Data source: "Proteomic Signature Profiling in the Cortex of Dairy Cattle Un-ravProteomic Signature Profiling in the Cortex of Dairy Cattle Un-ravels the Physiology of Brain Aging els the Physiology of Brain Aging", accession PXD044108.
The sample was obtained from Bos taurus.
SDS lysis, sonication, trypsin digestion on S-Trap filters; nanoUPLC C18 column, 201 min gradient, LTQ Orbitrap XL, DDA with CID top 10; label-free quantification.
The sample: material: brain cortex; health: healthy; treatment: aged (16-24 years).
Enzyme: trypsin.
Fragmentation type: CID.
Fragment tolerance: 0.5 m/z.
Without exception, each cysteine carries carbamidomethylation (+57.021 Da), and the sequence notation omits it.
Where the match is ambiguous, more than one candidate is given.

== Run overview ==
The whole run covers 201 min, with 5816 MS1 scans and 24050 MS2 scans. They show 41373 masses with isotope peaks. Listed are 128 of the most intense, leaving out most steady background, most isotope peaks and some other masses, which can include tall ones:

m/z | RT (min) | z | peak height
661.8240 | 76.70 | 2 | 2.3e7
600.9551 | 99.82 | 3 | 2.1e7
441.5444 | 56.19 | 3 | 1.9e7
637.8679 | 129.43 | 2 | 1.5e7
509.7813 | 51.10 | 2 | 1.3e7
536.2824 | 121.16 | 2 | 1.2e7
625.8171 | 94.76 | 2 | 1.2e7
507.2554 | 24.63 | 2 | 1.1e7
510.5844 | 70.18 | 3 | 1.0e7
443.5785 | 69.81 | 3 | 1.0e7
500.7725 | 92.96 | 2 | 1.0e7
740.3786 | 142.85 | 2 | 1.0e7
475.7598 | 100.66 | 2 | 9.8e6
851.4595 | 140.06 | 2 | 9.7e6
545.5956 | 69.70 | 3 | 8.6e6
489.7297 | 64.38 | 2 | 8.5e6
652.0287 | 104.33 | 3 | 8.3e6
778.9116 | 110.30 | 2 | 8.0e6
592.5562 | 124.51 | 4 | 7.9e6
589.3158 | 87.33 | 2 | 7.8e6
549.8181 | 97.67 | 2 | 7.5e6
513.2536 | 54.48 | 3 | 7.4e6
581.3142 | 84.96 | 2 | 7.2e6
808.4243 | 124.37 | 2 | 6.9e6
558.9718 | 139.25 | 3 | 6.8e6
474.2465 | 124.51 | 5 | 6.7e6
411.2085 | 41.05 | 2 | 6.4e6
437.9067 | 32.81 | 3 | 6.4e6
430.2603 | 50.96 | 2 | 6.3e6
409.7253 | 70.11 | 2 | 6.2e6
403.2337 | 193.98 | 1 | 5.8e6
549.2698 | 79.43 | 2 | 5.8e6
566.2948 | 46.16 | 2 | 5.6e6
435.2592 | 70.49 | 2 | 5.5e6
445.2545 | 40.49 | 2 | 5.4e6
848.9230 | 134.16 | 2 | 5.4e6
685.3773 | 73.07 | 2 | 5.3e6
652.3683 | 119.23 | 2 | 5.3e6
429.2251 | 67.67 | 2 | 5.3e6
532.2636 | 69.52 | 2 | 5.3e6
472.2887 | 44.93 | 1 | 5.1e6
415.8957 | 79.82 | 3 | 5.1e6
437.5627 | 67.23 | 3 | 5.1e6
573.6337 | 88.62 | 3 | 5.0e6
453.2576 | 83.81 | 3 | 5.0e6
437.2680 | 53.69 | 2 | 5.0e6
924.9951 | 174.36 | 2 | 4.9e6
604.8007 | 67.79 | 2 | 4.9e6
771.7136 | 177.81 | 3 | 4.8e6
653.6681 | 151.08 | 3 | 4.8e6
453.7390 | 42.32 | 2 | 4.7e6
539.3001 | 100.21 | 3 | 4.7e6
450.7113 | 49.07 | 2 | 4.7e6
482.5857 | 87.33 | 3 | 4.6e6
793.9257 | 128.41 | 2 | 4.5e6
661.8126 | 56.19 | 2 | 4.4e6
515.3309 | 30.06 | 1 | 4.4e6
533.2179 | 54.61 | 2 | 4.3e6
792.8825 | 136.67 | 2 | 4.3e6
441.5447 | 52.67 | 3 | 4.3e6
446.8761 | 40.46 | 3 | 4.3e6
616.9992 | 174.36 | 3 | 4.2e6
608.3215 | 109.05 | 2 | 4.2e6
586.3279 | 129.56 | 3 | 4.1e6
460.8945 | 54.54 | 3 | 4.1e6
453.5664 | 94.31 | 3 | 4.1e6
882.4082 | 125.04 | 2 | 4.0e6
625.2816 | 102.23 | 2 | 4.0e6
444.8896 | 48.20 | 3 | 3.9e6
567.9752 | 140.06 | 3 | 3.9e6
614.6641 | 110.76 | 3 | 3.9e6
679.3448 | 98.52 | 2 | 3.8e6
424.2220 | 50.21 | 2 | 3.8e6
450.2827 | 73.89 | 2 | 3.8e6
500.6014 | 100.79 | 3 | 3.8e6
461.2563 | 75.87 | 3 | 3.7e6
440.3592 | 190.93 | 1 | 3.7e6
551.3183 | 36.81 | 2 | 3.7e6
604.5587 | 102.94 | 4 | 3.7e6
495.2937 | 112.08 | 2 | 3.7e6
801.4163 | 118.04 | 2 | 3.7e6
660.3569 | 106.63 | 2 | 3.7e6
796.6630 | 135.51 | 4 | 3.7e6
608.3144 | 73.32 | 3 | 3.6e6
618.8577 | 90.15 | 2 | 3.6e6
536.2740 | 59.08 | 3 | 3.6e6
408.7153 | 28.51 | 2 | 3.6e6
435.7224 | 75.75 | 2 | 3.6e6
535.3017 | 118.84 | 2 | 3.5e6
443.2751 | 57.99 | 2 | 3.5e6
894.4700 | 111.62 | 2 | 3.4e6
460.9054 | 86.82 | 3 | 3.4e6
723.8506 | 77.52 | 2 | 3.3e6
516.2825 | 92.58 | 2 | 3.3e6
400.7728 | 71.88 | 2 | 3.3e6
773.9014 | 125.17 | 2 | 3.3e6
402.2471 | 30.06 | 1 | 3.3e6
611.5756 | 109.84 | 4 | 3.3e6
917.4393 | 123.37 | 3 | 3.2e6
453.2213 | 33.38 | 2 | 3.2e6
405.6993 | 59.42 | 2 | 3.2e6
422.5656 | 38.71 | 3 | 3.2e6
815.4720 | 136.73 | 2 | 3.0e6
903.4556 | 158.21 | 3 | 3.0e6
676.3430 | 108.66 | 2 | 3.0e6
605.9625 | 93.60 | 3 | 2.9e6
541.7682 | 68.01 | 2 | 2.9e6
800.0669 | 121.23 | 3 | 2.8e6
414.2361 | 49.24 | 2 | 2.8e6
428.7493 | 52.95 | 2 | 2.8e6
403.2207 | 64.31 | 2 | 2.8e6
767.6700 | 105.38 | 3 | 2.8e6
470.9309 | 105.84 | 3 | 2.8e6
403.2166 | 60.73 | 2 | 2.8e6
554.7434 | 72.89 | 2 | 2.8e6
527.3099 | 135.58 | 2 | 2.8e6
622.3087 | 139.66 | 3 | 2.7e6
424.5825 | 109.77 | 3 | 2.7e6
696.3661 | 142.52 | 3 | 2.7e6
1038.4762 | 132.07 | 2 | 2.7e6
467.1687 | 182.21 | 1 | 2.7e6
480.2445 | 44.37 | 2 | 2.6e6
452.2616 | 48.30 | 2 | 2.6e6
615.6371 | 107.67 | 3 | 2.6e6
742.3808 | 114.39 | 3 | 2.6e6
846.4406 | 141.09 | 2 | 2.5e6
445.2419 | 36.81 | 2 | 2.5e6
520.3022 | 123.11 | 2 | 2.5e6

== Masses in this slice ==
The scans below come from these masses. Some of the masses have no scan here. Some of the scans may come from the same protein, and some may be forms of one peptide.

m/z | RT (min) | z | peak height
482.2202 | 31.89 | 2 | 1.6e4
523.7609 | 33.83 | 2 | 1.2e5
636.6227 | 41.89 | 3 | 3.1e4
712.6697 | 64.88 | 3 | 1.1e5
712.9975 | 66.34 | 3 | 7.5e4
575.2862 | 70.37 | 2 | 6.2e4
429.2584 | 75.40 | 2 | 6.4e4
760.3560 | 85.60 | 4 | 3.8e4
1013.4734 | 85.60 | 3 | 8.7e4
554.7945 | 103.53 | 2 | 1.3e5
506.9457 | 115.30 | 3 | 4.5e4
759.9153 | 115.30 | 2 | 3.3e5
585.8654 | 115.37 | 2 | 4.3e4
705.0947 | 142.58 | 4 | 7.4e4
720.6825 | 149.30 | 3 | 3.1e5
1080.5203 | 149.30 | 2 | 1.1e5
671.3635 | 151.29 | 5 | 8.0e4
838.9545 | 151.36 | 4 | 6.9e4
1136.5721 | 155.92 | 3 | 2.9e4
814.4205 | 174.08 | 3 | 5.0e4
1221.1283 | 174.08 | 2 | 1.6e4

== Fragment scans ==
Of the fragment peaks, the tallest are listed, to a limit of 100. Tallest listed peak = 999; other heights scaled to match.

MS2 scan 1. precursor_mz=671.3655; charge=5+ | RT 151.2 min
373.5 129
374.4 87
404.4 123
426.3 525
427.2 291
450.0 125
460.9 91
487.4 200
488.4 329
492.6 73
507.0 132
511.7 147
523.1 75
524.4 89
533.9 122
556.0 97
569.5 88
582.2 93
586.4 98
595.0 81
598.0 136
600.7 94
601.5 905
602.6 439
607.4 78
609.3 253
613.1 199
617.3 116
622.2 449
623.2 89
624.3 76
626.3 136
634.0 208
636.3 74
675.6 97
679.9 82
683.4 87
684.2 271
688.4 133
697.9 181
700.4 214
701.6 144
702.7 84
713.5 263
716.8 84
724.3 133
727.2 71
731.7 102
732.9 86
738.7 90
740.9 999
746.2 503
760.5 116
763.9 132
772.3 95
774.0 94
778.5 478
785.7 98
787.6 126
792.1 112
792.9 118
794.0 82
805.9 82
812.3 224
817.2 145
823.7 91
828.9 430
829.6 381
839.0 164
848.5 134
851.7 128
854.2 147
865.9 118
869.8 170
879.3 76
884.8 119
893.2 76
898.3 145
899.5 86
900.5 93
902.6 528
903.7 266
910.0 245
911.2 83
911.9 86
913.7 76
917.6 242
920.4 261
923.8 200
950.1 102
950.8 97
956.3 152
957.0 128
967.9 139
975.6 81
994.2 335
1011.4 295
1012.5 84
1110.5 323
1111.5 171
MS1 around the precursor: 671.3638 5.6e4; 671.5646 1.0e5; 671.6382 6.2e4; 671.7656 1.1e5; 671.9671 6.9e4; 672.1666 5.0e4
ID: LKDHMLIPVSNSELEKVDGLLTCSSVLINK
How sure: almost certain
Ion assignments: 426.3 [b(7)^2+], 778.5 [b(21)^3+], 994.2 [b(27)^3+], 1110.5 [y(20)^2+ or b(20)^2+], 920.4 [y(8)], 487.4 [y(4)], 854.2 [b(15)^2+], 760.5 [y(7)], 586.4 [y(5)], 607.4 [b(5)-H2O], 879.3 [y(16)-H2O^2+]

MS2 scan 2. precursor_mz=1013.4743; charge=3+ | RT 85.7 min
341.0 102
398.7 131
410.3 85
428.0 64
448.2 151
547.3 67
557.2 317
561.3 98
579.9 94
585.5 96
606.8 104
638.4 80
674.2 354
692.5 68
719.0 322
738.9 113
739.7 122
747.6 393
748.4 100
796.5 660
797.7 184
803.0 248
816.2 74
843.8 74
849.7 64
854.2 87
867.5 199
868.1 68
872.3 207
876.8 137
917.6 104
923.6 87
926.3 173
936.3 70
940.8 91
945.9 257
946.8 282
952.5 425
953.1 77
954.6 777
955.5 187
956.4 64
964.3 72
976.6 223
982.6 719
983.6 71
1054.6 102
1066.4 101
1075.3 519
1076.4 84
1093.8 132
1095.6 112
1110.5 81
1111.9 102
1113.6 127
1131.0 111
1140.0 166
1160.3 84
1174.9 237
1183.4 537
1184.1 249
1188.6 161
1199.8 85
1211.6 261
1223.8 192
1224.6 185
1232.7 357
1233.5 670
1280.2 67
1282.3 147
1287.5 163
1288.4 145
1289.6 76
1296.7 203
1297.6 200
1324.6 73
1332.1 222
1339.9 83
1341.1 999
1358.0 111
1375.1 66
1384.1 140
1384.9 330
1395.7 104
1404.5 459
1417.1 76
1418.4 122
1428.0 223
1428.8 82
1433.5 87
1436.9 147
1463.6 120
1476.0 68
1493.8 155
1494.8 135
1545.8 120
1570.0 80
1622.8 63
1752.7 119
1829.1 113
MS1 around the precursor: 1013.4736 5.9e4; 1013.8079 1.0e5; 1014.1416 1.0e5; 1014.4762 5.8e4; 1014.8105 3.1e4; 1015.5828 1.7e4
ID: [+42.0106]-AASSSEVSEIKGVEEGPQTQGEGPGHSEGR
How sure: almost certain
Ion assignments: 1341.1 [y(26)^2+], 954.6 [y(19)^2+], 982.6 [y(10)], 796.5 [y(8)], 1183.4 [y(23)^2+], 1075.3 [y(21)^2+], 1404.5 [b(28)^2+], 952.5 [y(28)^3+], 747.6 [y(15)^2+], 1232.7 [y(24)^2+], 674.2 [b(7)], 719.0 [y(14)^2+], 557.2 [b(6)-H2O], 1211.6 [y(12)], 1428.0 [y(28)^2+], 797.7 [y(8) iso1], 926.3 [y(18)^2+], 1140.0 [y(22)^2+], 1188.6 [b(12)], 1493.8 [y(15)], 448.2 [y(4)], 1436.9 [y(14)], 1384.1 [y(27)^2+], 876.8 [y(17)^2+], 1494.8 [y(15) iso1], 1545.8 [b(15)], 1463.6 [y(29)^2+], 585.5 [y(5)], 1339.9 [b(27)^2+ or y(13)], 1110.5 [y(11)], 983.6 [y(10) iso1], 1375.1 [y(27)-H2O^2+], 1622.8 [y(16)]

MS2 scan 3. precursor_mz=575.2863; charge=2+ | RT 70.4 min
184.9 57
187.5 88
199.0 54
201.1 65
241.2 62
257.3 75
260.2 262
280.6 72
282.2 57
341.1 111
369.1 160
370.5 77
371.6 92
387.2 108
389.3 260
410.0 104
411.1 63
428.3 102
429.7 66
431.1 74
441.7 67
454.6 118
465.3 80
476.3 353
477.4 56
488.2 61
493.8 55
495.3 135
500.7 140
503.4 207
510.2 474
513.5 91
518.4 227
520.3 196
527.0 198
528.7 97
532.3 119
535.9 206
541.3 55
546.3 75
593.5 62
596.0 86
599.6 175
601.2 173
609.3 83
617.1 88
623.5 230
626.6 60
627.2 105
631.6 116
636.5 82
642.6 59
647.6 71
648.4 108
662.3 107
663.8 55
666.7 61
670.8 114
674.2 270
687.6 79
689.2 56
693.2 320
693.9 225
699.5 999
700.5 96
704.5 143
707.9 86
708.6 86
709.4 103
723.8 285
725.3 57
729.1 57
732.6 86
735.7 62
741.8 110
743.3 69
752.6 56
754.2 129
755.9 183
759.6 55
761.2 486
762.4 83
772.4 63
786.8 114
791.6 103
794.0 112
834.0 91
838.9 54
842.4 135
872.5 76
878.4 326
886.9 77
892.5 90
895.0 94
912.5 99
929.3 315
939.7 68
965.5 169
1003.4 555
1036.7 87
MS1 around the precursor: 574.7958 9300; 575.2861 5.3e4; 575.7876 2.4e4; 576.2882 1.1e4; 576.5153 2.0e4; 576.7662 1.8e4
ID: [+42.0106]-AASSSEVSEIK
How sure: almost certain
Ion assignments: 1003.4 [b(10)], 761.2 [b(8)], 476.3 [y(4)], 878.4 [y(8)], 674.2 [b(7)], 260.2 [y(2)], 389.3 [y(3)], 965.5 [y(9)], 704.5 [y(6)], 341.1 [b(4)-H2O], 791.6 [y(7)], 1036.7 [y(10)], 872.5 [b(9)-H2O], 743.3 [b(8)-H2O], 184.9 [b(2)], 477.4 [y(4) iso1]

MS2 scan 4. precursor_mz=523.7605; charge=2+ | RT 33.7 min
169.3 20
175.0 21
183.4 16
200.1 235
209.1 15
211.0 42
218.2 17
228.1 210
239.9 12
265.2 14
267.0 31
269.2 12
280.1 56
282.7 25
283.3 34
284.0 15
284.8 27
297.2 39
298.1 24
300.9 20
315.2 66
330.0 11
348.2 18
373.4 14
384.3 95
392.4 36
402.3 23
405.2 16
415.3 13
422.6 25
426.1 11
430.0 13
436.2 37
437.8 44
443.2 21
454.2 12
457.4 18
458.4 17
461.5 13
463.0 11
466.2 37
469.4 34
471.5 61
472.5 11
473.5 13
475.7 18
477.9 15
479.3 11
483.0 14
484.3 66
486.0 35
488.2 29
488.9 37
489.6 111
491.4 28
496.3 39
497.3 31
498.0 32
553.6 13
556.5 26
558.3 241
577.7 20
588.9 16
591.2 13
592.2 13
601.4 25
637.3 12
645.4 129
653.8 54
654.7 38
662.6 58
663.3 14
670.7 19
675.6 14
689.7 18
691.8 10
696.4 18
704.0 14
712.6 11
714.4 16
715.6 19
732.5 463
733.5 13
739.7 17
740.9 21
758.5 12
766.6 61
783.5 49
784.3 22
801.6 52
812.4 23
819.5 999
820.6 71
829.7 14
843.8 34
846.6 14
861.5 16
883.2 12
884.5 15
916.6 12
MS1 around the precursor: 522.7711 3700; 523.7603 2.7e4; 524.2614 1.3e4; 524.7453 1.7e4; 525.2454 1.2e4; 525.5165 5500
ID: NLSSSPGGEAK
How sure: almost certain
Ion assignments: 819.5 [y(9)], 732.5 [y(8)], 558.3 [y(6)], 200.1 [a(2) or y(2)-H2O], 228.1 [b(2)], 645.4 [y(7)], 384.3 [b(4)-H2O], 820.6 [y(9) iso1], 315.2 [b(3)], 211.0 [b(2)-NH3], 297.2 [b(3)-H2O], 402.3 [b(4)], 812.4 [b(9)-NH3], 443.2 [y(5)-H2O], 733.5 [y(8) iso1]

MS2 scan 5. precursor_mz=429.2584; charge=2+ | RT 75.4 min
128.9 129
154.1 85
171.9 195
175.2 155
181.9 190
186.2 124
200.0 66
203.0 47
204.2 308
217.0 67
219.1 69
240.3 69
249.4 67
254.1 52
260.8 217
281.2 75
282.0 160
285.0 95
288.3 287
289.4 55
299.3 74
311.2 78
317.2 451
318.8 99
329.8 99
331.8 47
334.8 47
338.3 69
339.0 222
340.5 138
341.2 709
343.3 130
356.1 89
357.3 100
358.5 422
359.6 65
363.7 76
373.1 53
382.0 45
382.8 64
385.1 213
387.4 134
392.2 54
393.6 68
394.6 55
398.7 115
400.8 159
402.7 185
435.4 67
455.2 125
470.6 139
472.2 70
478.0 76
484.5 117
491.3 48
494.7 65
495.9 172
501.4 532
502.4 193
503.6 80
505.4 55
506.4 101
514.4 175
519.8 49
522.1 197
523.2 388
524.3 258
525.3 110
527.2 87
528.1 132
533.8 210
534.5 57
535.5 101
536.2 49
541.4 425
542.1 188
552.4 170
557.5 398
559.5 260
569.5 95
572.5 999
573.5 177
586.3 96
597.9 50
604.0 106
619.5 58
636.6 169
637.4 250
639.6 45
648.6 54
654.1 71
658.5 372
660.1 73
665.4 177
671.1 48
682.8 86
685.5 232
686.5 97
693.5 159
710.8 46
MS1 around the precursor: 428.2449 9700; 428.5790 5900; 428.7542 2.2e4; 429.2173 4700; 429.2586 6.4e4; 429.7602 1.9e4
ID: QAVELLGK
How sure: less likely
Ion assignments: 317.2 [y(3)], 541.4 [b(5)], 658.5 [y(6)], 204.2 [y(2)], 559.5 [y(5)], 693.5 [b(7)-H2O], 186.2 [y(2)-H2O], 281.2 [b(3)-H2O]

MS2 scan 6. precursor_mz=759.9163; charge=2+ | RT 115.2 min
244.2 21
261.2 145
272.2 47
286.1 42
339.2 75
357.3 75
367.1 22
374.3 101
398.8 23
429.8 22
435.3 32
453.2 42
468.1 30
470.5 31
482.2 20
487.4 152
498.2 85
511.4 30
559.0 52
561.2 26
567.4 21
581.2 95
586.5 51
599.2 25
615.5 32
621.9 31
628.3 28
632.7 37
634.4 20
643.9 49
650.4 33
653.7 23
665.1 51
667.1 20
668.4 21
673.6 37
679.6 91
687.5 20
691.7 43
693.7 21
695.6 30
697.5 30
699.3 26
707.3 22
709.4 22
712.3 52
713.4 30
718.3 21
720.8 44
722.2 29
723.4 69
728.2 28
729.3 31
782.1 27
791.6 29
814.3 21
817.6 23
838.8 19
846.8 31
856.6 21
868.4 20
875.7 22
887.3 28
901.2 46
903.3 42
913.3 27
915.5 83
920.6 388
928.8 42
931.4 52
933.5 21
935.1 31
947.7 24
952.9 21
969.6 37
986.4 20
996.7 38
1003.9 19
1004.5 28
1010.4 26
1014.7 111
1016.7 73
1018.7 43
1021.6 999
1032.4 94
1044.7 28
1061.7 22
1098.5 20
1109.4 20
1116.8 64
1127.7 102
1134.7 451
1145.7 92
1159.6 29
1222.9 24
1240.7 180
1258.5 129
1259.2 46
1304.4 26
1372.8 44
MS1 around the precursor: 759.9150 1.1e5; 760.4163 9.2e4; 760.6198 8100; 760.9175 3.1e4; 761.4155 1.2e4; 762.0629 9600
Compared with scan 1, this peptide measures about 1833.97 Da lighter. Shared peaks include that scan's y(4), y(5) and y(8).
ID: VDGLLTCSSVLINK
How sure: almost certain
Ion assignments: 1021.6 [y(9)], 1134.7 [y(10)], 920.6 [y(8)], 1240.7 [b(12)-H2O], 487.4 [y(4)], 261.2 [y(2)], 1014.7 [b(10)-H2O], 1127.7 [b(11)-H2O], 374.3 [y(3)], 1032.4 [b(10)], 1145.7 [b(11)], 498.2 [b(5)], 915.5 [b(9)-H2O], 586.5 [y(5)], 272.2 [b(3)], 1372.8 [b(13)], 673.6 [y(6)], 933.5 [b(9)]

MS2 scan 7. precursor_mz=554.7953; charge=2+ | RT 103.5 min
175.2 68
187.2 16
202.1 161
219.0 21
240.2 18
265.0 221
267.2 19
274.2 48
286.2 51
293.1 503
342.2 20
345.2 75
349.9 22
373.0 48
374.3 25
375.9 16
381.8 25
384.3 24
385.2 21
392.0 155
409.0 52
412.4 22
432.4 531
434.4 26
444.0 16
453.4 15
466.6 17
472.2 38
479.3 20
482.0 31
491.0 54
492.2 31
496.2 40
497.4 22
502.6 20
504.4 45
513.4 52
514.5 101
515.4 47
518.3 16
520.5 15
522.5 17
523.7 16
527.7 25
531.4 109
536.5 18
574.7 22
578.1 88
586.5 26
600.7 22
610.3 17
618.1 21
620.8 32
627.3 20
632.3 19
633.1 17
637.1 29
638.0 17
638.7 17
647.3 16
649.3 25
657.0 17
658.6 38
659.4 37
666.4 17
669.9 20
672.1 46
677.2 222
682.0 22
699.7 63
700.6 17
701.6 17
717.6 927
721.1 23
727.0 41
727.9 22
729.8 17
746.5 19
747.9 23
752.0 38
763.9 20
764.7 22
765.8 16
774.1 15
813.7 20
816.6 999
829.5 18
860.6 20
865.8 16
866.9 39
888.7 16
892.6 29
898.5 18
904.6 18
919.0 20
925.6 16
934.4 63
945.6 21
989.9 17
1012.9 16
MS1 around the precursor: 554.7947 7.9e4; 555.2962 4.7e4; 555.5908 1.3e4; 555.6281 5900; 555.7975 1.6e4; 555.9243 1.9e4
ID: YEVWVSAVR
How sure: almost certain
Ion assignments: 816.6 [y(7)], 717.6 [y(6)], 432.4 [y(4)], 293.1 [b(2)], 677.2 [b(5)], 265.0 [a(2)], 392.0 [b(3)], 531.4 [y(5)], 514.5 [y(5)-NH3], 578.1 [b(4)], 345.2 [y(3)], 175.2 [y(1)], 934.4 [b(8)], 513.4 [y(5)-H2O], 274.2 [y(2)], 515.4 [y(5)-NH3 iso1], 374.3 [b(3)-H2O], 945.6 [y(8)]

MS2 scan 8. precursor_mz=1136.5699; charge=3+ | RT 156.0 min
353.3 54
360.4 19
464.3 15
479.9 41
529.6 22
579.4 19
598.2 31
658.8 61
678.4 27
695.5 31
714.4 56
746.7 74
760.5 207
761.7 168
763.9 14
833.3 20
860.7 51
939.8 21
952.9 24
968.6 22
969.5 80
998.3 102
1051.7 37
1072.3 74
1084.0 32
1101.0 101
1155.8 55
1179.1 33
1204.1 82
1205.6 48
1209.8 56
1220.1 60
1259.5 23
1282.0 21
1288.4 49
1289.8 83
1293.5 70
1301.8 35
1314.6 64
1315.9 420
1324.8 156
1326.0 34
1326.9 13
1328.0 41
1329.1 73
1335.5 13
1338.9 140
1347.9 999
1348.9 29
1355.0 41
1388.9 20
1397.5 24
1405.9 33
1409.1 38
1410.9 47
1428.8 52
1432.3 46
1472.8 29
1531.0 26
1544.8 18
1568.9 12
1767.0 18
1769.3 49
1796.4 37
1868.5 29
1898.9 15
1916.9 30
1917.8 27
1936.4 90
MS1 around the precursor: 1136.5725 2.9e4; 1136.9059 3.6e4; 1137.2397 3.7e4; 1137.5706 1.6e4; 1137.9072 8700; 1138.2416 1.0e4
ID: ATLTDLVPGTEYGIGISAIMN[+0.9840]SQQSVPATMNAR
How sure: about even
Other candidates: ATLTDLVPGTEYGIGISAIMNSQQ[+0.9840]SVPATMNAR (less likely); ATLTDLVPGTEYGIGISAIMNSQ[+0.9840]QSVPATMNAR (less likely)
Localization is not certain.
Ion assignments, taking the likeliest candidate: 1347.9 [y(26)^2+], 1315.9 [b(26)-H2O^2+], 760.5 [y(7)], 1324.8 [b(26)^2+], 1338.9 [y(26)-H2O^2+], 1289.8 [y(12)], 969.5 [b(10)], 1220.1 [y(23)^2+], 714.4 [b(7)], 1155.8 [y(22)^2+], 860.7 [y(16)^2+], 1397.5 [y(27)^2+]

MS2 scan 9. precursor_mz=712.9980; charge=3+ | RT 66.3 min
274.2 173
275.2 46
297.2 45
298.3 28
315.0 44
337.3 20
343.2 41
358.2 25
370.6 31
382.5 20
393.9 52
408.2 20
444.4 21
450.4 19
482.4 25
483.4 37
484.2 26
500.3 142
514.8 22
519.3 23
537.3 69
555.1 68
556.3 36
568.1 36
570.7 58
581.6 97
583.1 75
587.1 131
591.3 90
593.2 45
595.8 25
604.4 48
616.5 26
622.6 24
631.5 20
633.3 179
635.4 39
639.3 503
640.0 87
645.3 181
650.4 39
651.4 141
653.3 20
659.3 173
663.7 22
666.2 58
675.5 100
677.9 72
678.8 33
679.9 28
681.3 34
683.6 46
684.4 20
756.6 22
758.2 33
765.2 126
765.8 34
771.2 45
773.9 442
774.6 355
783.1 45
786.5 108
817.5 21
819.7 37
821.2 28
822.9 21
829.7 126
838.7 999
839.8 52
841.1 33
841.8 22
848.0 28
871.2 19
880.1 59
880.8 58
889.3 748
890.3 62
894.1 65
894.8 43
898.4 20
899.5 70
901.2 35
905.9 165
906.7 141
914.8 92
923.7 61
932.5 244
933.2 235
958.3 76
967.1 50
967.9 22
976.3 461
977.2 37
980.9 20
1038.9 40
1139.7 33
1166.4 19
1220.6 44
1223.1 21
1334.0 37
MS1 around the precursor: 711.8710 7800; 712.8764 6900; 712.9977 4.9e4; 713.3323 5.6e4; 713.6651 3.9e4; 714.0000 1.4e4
ID: AN[+0.9840]SSTEETCQELASKPEVR
How sure: more likely than not
Other candidates: ANSSTEETCQ[+0.9840]ELASKPEVR (less likely)
Localization is not certain.
Ion assignments, taking the likeliest candidate: 838.7 [y(14)^2+], 889.3 [y(15)^2+], 976.3 [y(17)^2+], 773.9 [y(13)^2+], 932.5 [y(16)^2+ or b(17)^2+], 645.3 [y(17)-H2O^3+ or y(17)-NH3^3+], 274.2 [b(3) or y(2)], 659.3 [y(11)^2+], 500.3 [y(4)], 651.4 [y(17)^3+], 765.2 [y(13)-H2O^2+], 829.7 [y(14)-H2O^2+], 786.5 [y(7)], 591.3 [b(6)], 899.5 [y(8)], 343.2 [b(4)-H2O], 514.8 [y(9)^2+]

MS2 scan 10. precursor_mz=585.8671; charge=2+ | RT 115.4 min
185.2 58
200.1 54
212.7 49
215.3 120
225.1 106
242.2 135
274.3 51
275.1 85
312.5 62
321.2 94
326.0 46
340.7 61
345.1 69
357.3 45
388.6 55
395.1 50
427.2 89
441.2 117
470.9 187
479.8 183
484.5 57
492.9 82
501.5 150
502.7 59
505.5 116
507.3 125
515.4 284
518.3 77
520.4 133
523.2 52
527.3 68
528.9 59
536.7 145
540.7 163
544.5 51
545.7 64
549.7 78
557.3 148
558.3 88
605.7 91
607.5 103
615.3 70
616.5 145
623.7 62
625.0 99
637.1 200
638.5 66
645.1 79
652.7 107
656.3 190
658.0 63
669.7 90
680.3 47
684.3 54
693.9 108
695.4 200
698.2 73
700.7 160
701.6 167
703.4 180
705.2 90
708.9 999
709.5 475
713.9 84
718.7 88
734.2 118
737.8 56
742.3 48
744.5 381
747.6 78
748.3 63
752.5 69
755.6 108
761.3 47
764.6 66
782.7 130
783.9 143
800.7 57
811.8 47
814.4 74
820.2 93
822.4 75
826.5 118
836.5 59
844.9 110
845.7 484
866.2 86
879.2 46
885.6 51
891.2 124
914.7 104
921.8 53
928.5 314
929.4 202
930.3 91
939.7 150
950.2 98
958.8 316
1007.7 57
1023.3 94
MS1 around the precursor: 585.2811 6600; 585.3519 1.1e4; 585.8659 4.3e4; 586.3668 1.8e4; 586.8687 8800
ID: VLITGATGLLGR
How sure: almost certain
Ion assignments: 845.7 [y(9)], 744.5 [y(8)], 958.8 [y(10)], 515.4 [y(5)], 939.7 [b(10)], 536.7 [y(11)^2+], 616.5 [y(6)], 215.3 [y(2)-NH3], 826.5 [b(9)], 427.2 [b(4)], 638.5 [b(7)-H2O], 185.2 [a(2)], 484.5 [b(5)], 921.8 [b(10)-H2O]

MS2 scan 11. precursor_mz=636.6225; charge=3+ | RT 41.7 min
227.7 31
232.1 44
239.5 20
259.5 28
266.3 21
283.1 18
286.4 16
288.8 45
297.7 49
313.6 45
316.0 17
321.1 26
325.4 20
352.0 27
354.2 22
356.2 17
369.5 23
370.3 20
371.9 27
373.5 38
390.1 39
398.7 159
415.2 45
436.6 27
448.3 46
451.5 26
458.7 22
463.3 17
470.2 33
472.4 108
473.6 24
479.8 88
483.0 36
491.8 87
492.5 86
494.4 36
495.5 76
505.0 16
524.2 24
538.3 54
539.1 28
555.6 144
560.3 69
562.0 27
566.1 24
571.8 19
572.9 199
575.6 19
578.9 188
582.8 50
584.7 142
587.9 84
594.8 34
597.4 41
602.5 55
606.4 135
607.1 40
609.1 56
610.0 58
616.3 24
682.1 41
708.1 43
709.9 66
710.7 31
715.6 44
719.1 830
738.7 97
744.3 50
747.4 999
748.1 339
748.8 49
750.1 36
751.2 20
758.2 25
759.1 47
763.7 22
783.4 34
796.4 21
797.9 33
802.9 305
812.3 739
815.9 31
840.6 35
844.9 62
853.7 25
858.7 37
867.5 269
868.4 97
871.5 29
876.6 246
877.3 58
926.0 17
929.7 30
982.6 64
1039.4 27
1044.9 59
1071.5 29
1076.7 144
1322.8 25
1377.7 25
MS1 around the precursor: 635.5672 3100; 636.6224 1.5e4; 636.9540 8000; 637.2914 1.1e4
Relative to scan 2, this peptide measures about 1130.56 Da lighter. Shared peaks include that scan's y(4), y(8), y(10), y(14)^2+, y(15)^2+ and y(17)^2+. Shifted by that mass: scan 2's b(15) to 415.2 (b(4) here).
ID: GVEEGPQTQGEGPGHSEGR
How sure: almost certain
Ion assignments: 747.4 [y(15)^2+], 719.1 [y(14)^2+], 812.3 [y(16)^2+], 802.9 [y(16)-H2O^2+], 867.5 [b(18)^2+ or y(17)-H2O^2+], 876.6 [y(17)^2+], 398.7 [y(8)^2+ or y(12)-H2O^3+], 555.6 [y(11)^2+], 584.7 [y(17)^3+], 606.4 [y(12)^2+], 472.4 [b(5)], 738.7 [y(15)-H2O^2+ or y(15)-NH3^2+], 479.8 [y(14)^3+], 491.8 [y(10)^2+], 492.5 [b(10)^2+], 982.6 [y(10)], 448.3 [y(4)], 415.2 [b(4)], 232.1 [y(2)], 796.4 [y(8)]

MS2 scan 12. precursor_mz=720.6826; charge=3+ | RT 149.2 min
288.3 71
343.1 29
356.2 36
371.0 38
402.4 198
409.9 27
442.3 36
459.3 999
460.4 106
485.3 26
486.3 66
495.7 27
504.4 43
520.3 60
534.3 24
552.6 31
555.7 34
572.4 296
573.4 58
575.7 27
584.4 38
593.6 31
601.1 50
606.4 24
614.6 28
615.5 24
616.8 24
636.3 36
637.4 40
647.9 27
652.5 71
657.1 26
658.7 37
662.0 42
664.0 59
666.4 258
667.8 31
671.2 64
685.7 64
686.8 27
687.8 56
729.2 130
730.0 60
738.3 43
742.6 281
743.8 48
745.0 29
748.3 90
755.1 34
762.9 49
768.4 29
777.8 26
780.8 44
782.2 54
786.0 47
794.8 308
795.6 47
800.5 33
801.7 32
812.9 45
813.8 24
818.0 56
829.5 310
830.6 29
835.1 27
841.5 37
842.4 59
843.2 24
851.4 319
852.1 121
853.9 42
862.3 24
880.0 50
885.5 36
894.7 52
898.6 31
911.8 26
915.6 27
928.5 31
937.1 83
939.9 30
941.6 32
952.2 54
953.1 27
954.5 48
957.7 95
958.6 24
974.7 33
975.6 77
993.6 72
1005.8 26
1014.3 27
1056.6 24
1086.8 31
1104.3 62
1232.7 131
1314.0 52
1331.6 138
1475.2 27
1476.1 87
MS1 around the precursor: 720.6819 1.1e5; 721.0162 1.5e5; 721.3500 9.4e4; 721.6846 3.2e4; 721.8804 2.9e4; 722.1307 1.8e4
ID: ENEMDENLEQVSGIIGNLR
How sure: almost certain
Ion assignments: 459.3 [y(4)], 851.4 [b(15)^2+], 829.5 [y(8)], 794.8 [b(14)^2+], 572.4 [y(5)], 742.6 [y(7)], 666.4 [b(11)^2+], 402.4 [y(3)], 1331.6 [b(11)], 1232.7 [b(10)], 460.4 [y(4) iso1], 748.3 [b(6)], 937.1 [b(17)^2+], 975.6 [b(8)], 288.3 [y(2)], 486.3 [b(4)-H2O], 573.4 [y(5) iso1], 894.7 [y(16)^2+], 743.8 [y(7) iso1], 504.4 [b(4)], 593.6 [y(11)^2+], 830.6 [y(8) iso1], 1056.6 [y(10)], 862.3 [b(7)]

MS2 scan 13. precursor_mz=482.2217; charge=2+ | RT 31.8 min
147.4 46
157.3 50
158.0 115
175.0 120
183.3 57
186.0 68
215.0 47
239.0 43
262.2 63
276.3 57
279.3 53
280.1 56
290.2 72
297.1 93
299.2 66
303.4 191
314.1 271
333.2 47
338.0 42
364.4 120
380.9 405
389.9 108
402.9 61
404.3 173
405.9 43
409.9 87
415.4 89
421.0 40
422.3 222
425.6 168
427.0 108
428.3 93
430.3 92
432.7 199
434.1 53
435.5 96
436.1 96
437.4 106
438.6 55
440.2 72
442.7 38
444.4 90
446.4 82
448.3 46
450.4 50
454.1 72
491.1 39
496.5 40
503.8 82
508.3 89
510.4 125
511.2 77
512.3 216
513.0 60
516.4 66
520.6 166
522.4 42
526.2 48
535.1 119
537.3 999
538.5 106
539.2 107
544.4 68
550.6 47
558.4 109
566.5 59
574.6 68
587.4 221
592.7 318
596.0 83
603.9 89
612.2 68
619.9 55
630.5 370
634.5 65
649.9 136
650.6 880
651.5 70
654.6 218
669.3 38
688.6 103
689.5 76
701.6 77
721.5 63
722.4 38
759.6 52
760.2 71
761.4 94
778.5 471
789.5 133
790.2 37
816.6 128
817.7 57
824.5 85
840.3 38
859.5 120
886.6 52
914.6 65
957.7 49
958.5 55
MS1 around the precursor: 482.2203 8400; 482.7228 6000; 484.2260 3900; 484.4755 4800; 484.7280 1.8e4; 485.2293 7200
ID: NAQLDCSR
How sure: almost certain
Ion assignments: 537.3 [y(4)], 650.6 [y(5)], 778.5 [y(6)], 380.9 [y(6)-H2O^2+], 314.1 [b(3)], 422.3 [y(3)], 404.3 [y(3)-H2O], 789.5 [b(7)], 175.0 [y(1)], 389.9 [y(6)^2+], 538.5 [y(4) iso1], 761.4 [y(6)-NH3 or a(7)], 651.5 [y(5) iso1], 262.2 [y(2)]

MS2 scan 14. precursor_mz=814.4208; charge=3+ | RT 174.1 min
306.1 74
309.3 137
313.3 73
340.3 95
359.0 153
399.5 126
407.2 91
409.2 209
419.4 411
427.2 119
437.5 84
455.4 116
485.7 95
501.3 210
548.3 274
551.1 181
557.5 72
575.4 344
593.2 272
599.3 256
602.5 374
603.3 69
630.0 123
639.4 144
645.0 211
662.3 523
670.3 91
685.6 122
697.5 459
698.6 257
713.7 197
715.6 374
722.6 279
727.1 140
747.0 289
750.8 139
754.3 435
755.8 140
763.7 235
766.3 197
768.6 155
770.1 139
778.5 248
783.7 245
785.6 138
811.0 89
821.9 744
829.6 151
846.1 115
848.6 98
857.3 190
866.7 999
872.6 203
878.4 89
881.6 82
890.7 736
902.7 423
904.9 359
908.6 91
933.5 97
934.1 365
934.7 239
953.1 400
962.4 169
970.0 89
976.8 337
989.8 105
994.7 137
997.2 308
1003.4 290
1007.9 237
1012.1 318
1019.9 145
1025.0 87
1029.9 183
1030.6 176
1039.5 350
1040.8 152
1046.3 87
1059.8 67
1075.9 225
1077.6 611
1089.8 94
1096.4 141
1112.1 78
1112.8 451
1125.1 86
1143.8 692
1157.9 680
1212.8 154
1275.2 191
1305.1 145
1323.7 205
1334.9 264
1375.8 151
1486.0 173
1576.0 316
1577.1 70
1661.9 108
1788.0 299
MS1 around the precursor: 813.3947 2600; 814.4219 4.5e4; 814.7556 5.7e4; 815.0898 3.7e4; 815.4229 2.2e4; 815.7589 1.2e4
ID: TVDIGIVTAEDALNYGFSGVMLR
How sure: highly likely
Ion assignments: 866.7 [y(8)], 821.9 [y(15)^2+], 890.7 [b(17)^2+], 1143.8 [y(10)], 1077.6 [b(21)^2+], 662.3 [y(6)], 419.4 [y(3)], 934.1 [b(18)^2+], 575.4 [y(5)], 1012.1 [b(20)^2+], 1576.0 [b(15)], 599.3 [b(6)], 872.6 [y(16)^2+], 1029.9 [y(9)], 848.6 [y(8)-H2O], 881.6 [b(17)-H2O^2+], 1112.1 [y(21)-H2O^2+], 557.5 [y(5)-H2O], 1577.1 [b(15) iso1]

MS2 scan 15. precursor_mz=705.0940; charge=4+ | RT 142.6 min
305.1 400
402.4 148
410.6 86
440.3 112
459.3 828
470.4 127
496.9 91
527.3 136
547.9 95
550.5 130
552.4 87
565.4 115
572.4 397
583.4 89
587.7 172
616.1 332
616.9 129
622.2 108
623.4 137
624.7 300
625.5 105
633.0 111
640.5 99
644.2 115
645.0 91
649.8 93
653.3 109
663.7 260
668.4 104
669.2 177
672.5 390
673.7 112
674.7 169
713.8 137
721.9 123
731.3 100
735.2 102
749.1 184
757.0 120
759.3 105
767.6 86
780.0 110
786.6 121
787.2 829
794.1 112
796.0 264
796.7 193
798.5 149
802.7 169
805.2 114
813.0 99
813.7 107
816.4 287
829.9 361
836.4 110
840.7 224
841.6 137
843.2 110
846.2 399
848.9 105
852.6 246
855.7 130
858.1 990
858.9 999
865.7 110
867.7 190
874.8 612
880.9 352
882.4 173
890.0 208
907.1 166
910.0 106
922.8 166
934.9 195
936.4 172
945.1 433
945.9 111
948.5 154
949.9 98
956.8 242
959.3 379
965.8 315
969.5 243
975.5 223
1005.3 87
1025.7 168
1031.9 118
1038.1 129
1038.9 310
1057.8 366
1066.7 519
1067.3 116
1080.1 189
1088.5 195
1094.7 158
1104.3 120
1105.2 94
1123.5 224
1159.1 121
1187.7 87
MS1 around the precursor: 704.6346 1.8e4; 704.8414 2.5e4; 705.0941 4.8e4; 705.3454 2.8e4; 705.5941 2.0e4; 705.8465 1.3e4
ID: VTNDARENEMDENLEQVSGIIGNLR isolated at M+1
How sure: more likely than not
Other candidates: VTNDARENEMDENLEQ[+0.9840]VSGIIGNLR (less likely)
Deamidation and a 13C precursor both add about 1 Da.
Ion assignments, taking the likeliest candidate: 459.3 [y(4)], 1066.7 [b(19)^2+], 945.1 [b(16)^2+], 572.4 [y(5)], 959.3 [y(17)^2+], 880.9 [b(15)^2+], 816.4 [b(14)^2+], 402.4 [y(3)], 1038.1 [b(18)^2+], 786.6 [b(7)]

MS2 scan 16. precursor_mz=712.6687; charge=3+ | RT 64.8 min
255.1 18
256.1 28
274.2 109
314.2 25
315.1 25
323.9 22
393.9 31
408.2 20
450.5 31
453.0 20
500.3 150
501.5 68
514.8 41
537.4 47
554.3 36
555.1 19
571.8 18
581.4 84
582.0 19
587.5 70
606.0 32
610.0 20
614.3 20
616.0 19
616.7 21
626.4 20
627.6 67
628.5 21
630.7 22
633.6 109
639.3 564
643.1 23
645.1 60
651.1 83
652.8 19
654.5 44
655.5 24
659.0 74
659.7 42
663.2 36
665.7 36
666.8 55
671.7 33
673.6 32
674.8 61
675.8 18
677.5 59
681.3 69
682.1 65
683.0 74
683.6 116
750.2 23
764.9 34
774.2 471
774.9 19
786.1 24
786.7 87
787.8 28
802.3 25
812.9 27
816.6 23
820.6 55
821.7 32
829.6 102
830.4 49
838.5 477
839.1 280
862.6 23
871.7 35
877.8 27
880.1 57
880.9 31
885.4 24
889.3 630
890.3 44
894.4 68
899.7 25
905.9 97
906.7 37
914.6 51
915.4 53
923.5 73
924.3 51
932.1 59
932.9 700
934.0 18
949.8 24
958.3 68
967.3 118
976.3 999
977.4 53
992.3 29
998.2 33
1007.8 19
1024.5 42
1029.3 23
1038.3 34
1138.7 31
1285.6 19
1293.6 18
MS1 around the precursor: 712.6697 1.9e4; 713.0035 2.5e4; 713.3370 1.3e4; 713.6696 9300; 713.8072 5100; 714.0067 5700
ID: ANSSTEETCQELASKPEVR
How sure: almost certain
Ion assignments: 976.3 [y(17)^2+], 932.9 [y(16)^2+], 889.3 [y(15)^2+], 838.5 [y(14)^2+], 774.2 [y(13)^2+], 500.3 [y(4)], 967.3 [y(17)-H2O^2+ or y(17)-NH3^2+], 274.2 [y(2)], 829.6 [y(14)-H2O^2+], 786.7 [y(7)], 651.1 [y(17)^3+], 659.0 [y(11)^2+], 501.5 [y(4) iso1], 514.8 [y(9)^2+], 787.8 [y(7) iso1], 802.3 [b(8)-H2O], 899.7 [y(8)]

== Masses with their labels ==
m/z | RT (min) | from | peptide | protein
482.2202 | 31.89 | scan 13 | NAQLDCSR | MAT2B
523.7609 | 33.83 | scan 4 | NLSSSPGGEAK | PRRT2
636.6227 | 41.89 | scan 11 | GVEEGPQTQGEGPGHSEGR | PRRT2
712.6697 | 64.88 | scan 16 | ANSSTEETCQELASKPEVR | PRRT2
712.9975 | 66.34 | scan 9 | AN[+0.9840]SSTEETCQELASKPEVR (site uncertain) | PRRT2
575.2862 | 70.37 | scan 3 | [+42.0106]-AASSSEVSEIK | PRRT2
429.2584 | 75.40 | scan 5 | QAVELLGK (only a guess) | NAPG, if the peptide is right
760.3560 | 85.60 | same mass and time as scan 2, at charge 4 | [+42.0106]-AASSSEVSEIKGVEEGPQTQGEGPGHSEGR | PRRT2
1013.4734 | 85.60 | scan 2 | [+42.0106]-AASSSEVSEIKGVEEGPQTQGEGPGHSEGR | PRRT2
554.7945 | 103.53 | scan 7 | YEVWVSAVR | TNR
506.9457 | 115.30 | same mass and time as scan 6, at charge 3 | VDGLLTCSSVLINK | DDAH1
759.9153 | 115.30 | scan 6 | VDGLLTCSSVLINK | DDAH1
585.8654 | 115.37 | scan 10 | VLITGATGLLGR | MAT2B
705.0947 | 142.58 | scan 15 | VTNDARENEMDENLEQVSGIIGNLR isolated at M+1 (uncertain) | SNAP25
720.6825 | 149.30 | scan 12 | ENEMDENLEQVSGIIGNLR | SNAP25
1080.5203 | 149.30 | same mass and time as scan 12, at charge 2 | ENEMDENLEQVSGIIGNLR | SNAP25
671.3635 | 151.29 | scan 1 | LKDHMLIPVSNSELEKVDGLLTCSSVLINK | DDAH1
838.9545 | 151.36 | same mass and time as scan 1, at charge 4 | LKDHMLIPVSNSELEKVDGLLTCSSVLINK | DDAH1
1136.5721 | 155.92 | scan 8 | ATLTDLVPGTEYGIGISAIMN[+0.9840]SQQSVPATMNAR (uncertain) | TNR, if the peptide is right
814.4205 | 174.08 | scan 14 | TVDIGIVTAEDALNYGFSGVMLR | NDUFS2
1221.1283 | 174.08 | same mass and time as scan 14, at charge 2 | TVDIGIVTAEDALNYGFSGVMLR | NDUFS2

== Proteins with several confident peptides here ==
- Scans 1 and 6: 2 peptides of N(G),N(G)-dimethylarginine dimethylaminohydrolase 1 (DDAH1, P56965). These scans cover residues 252-281 of its 285 residues.
- Scans 2, 3, 4, 9, 11 and 16: 5 peptides of PAXIP1 associated glutamate rich protein 1 (PRRT2, A0AAA9TQS6). These scans cover residues 77-106 and 161-190 of its 474 residues.
- Scans 10 and 13: 2 peptides of Methionine adenosyltransferase 2 subunit beta (MAT2B, Q29RI9). These scans cover residues 31-42 and 292-299 of its 334 residues.
- Scans 12 and 15: 2 peptides of Synaptosomal-associated protein 25 (SNAP25, Q17QQ3). These scans cover residues 137-161 of its 206 residues.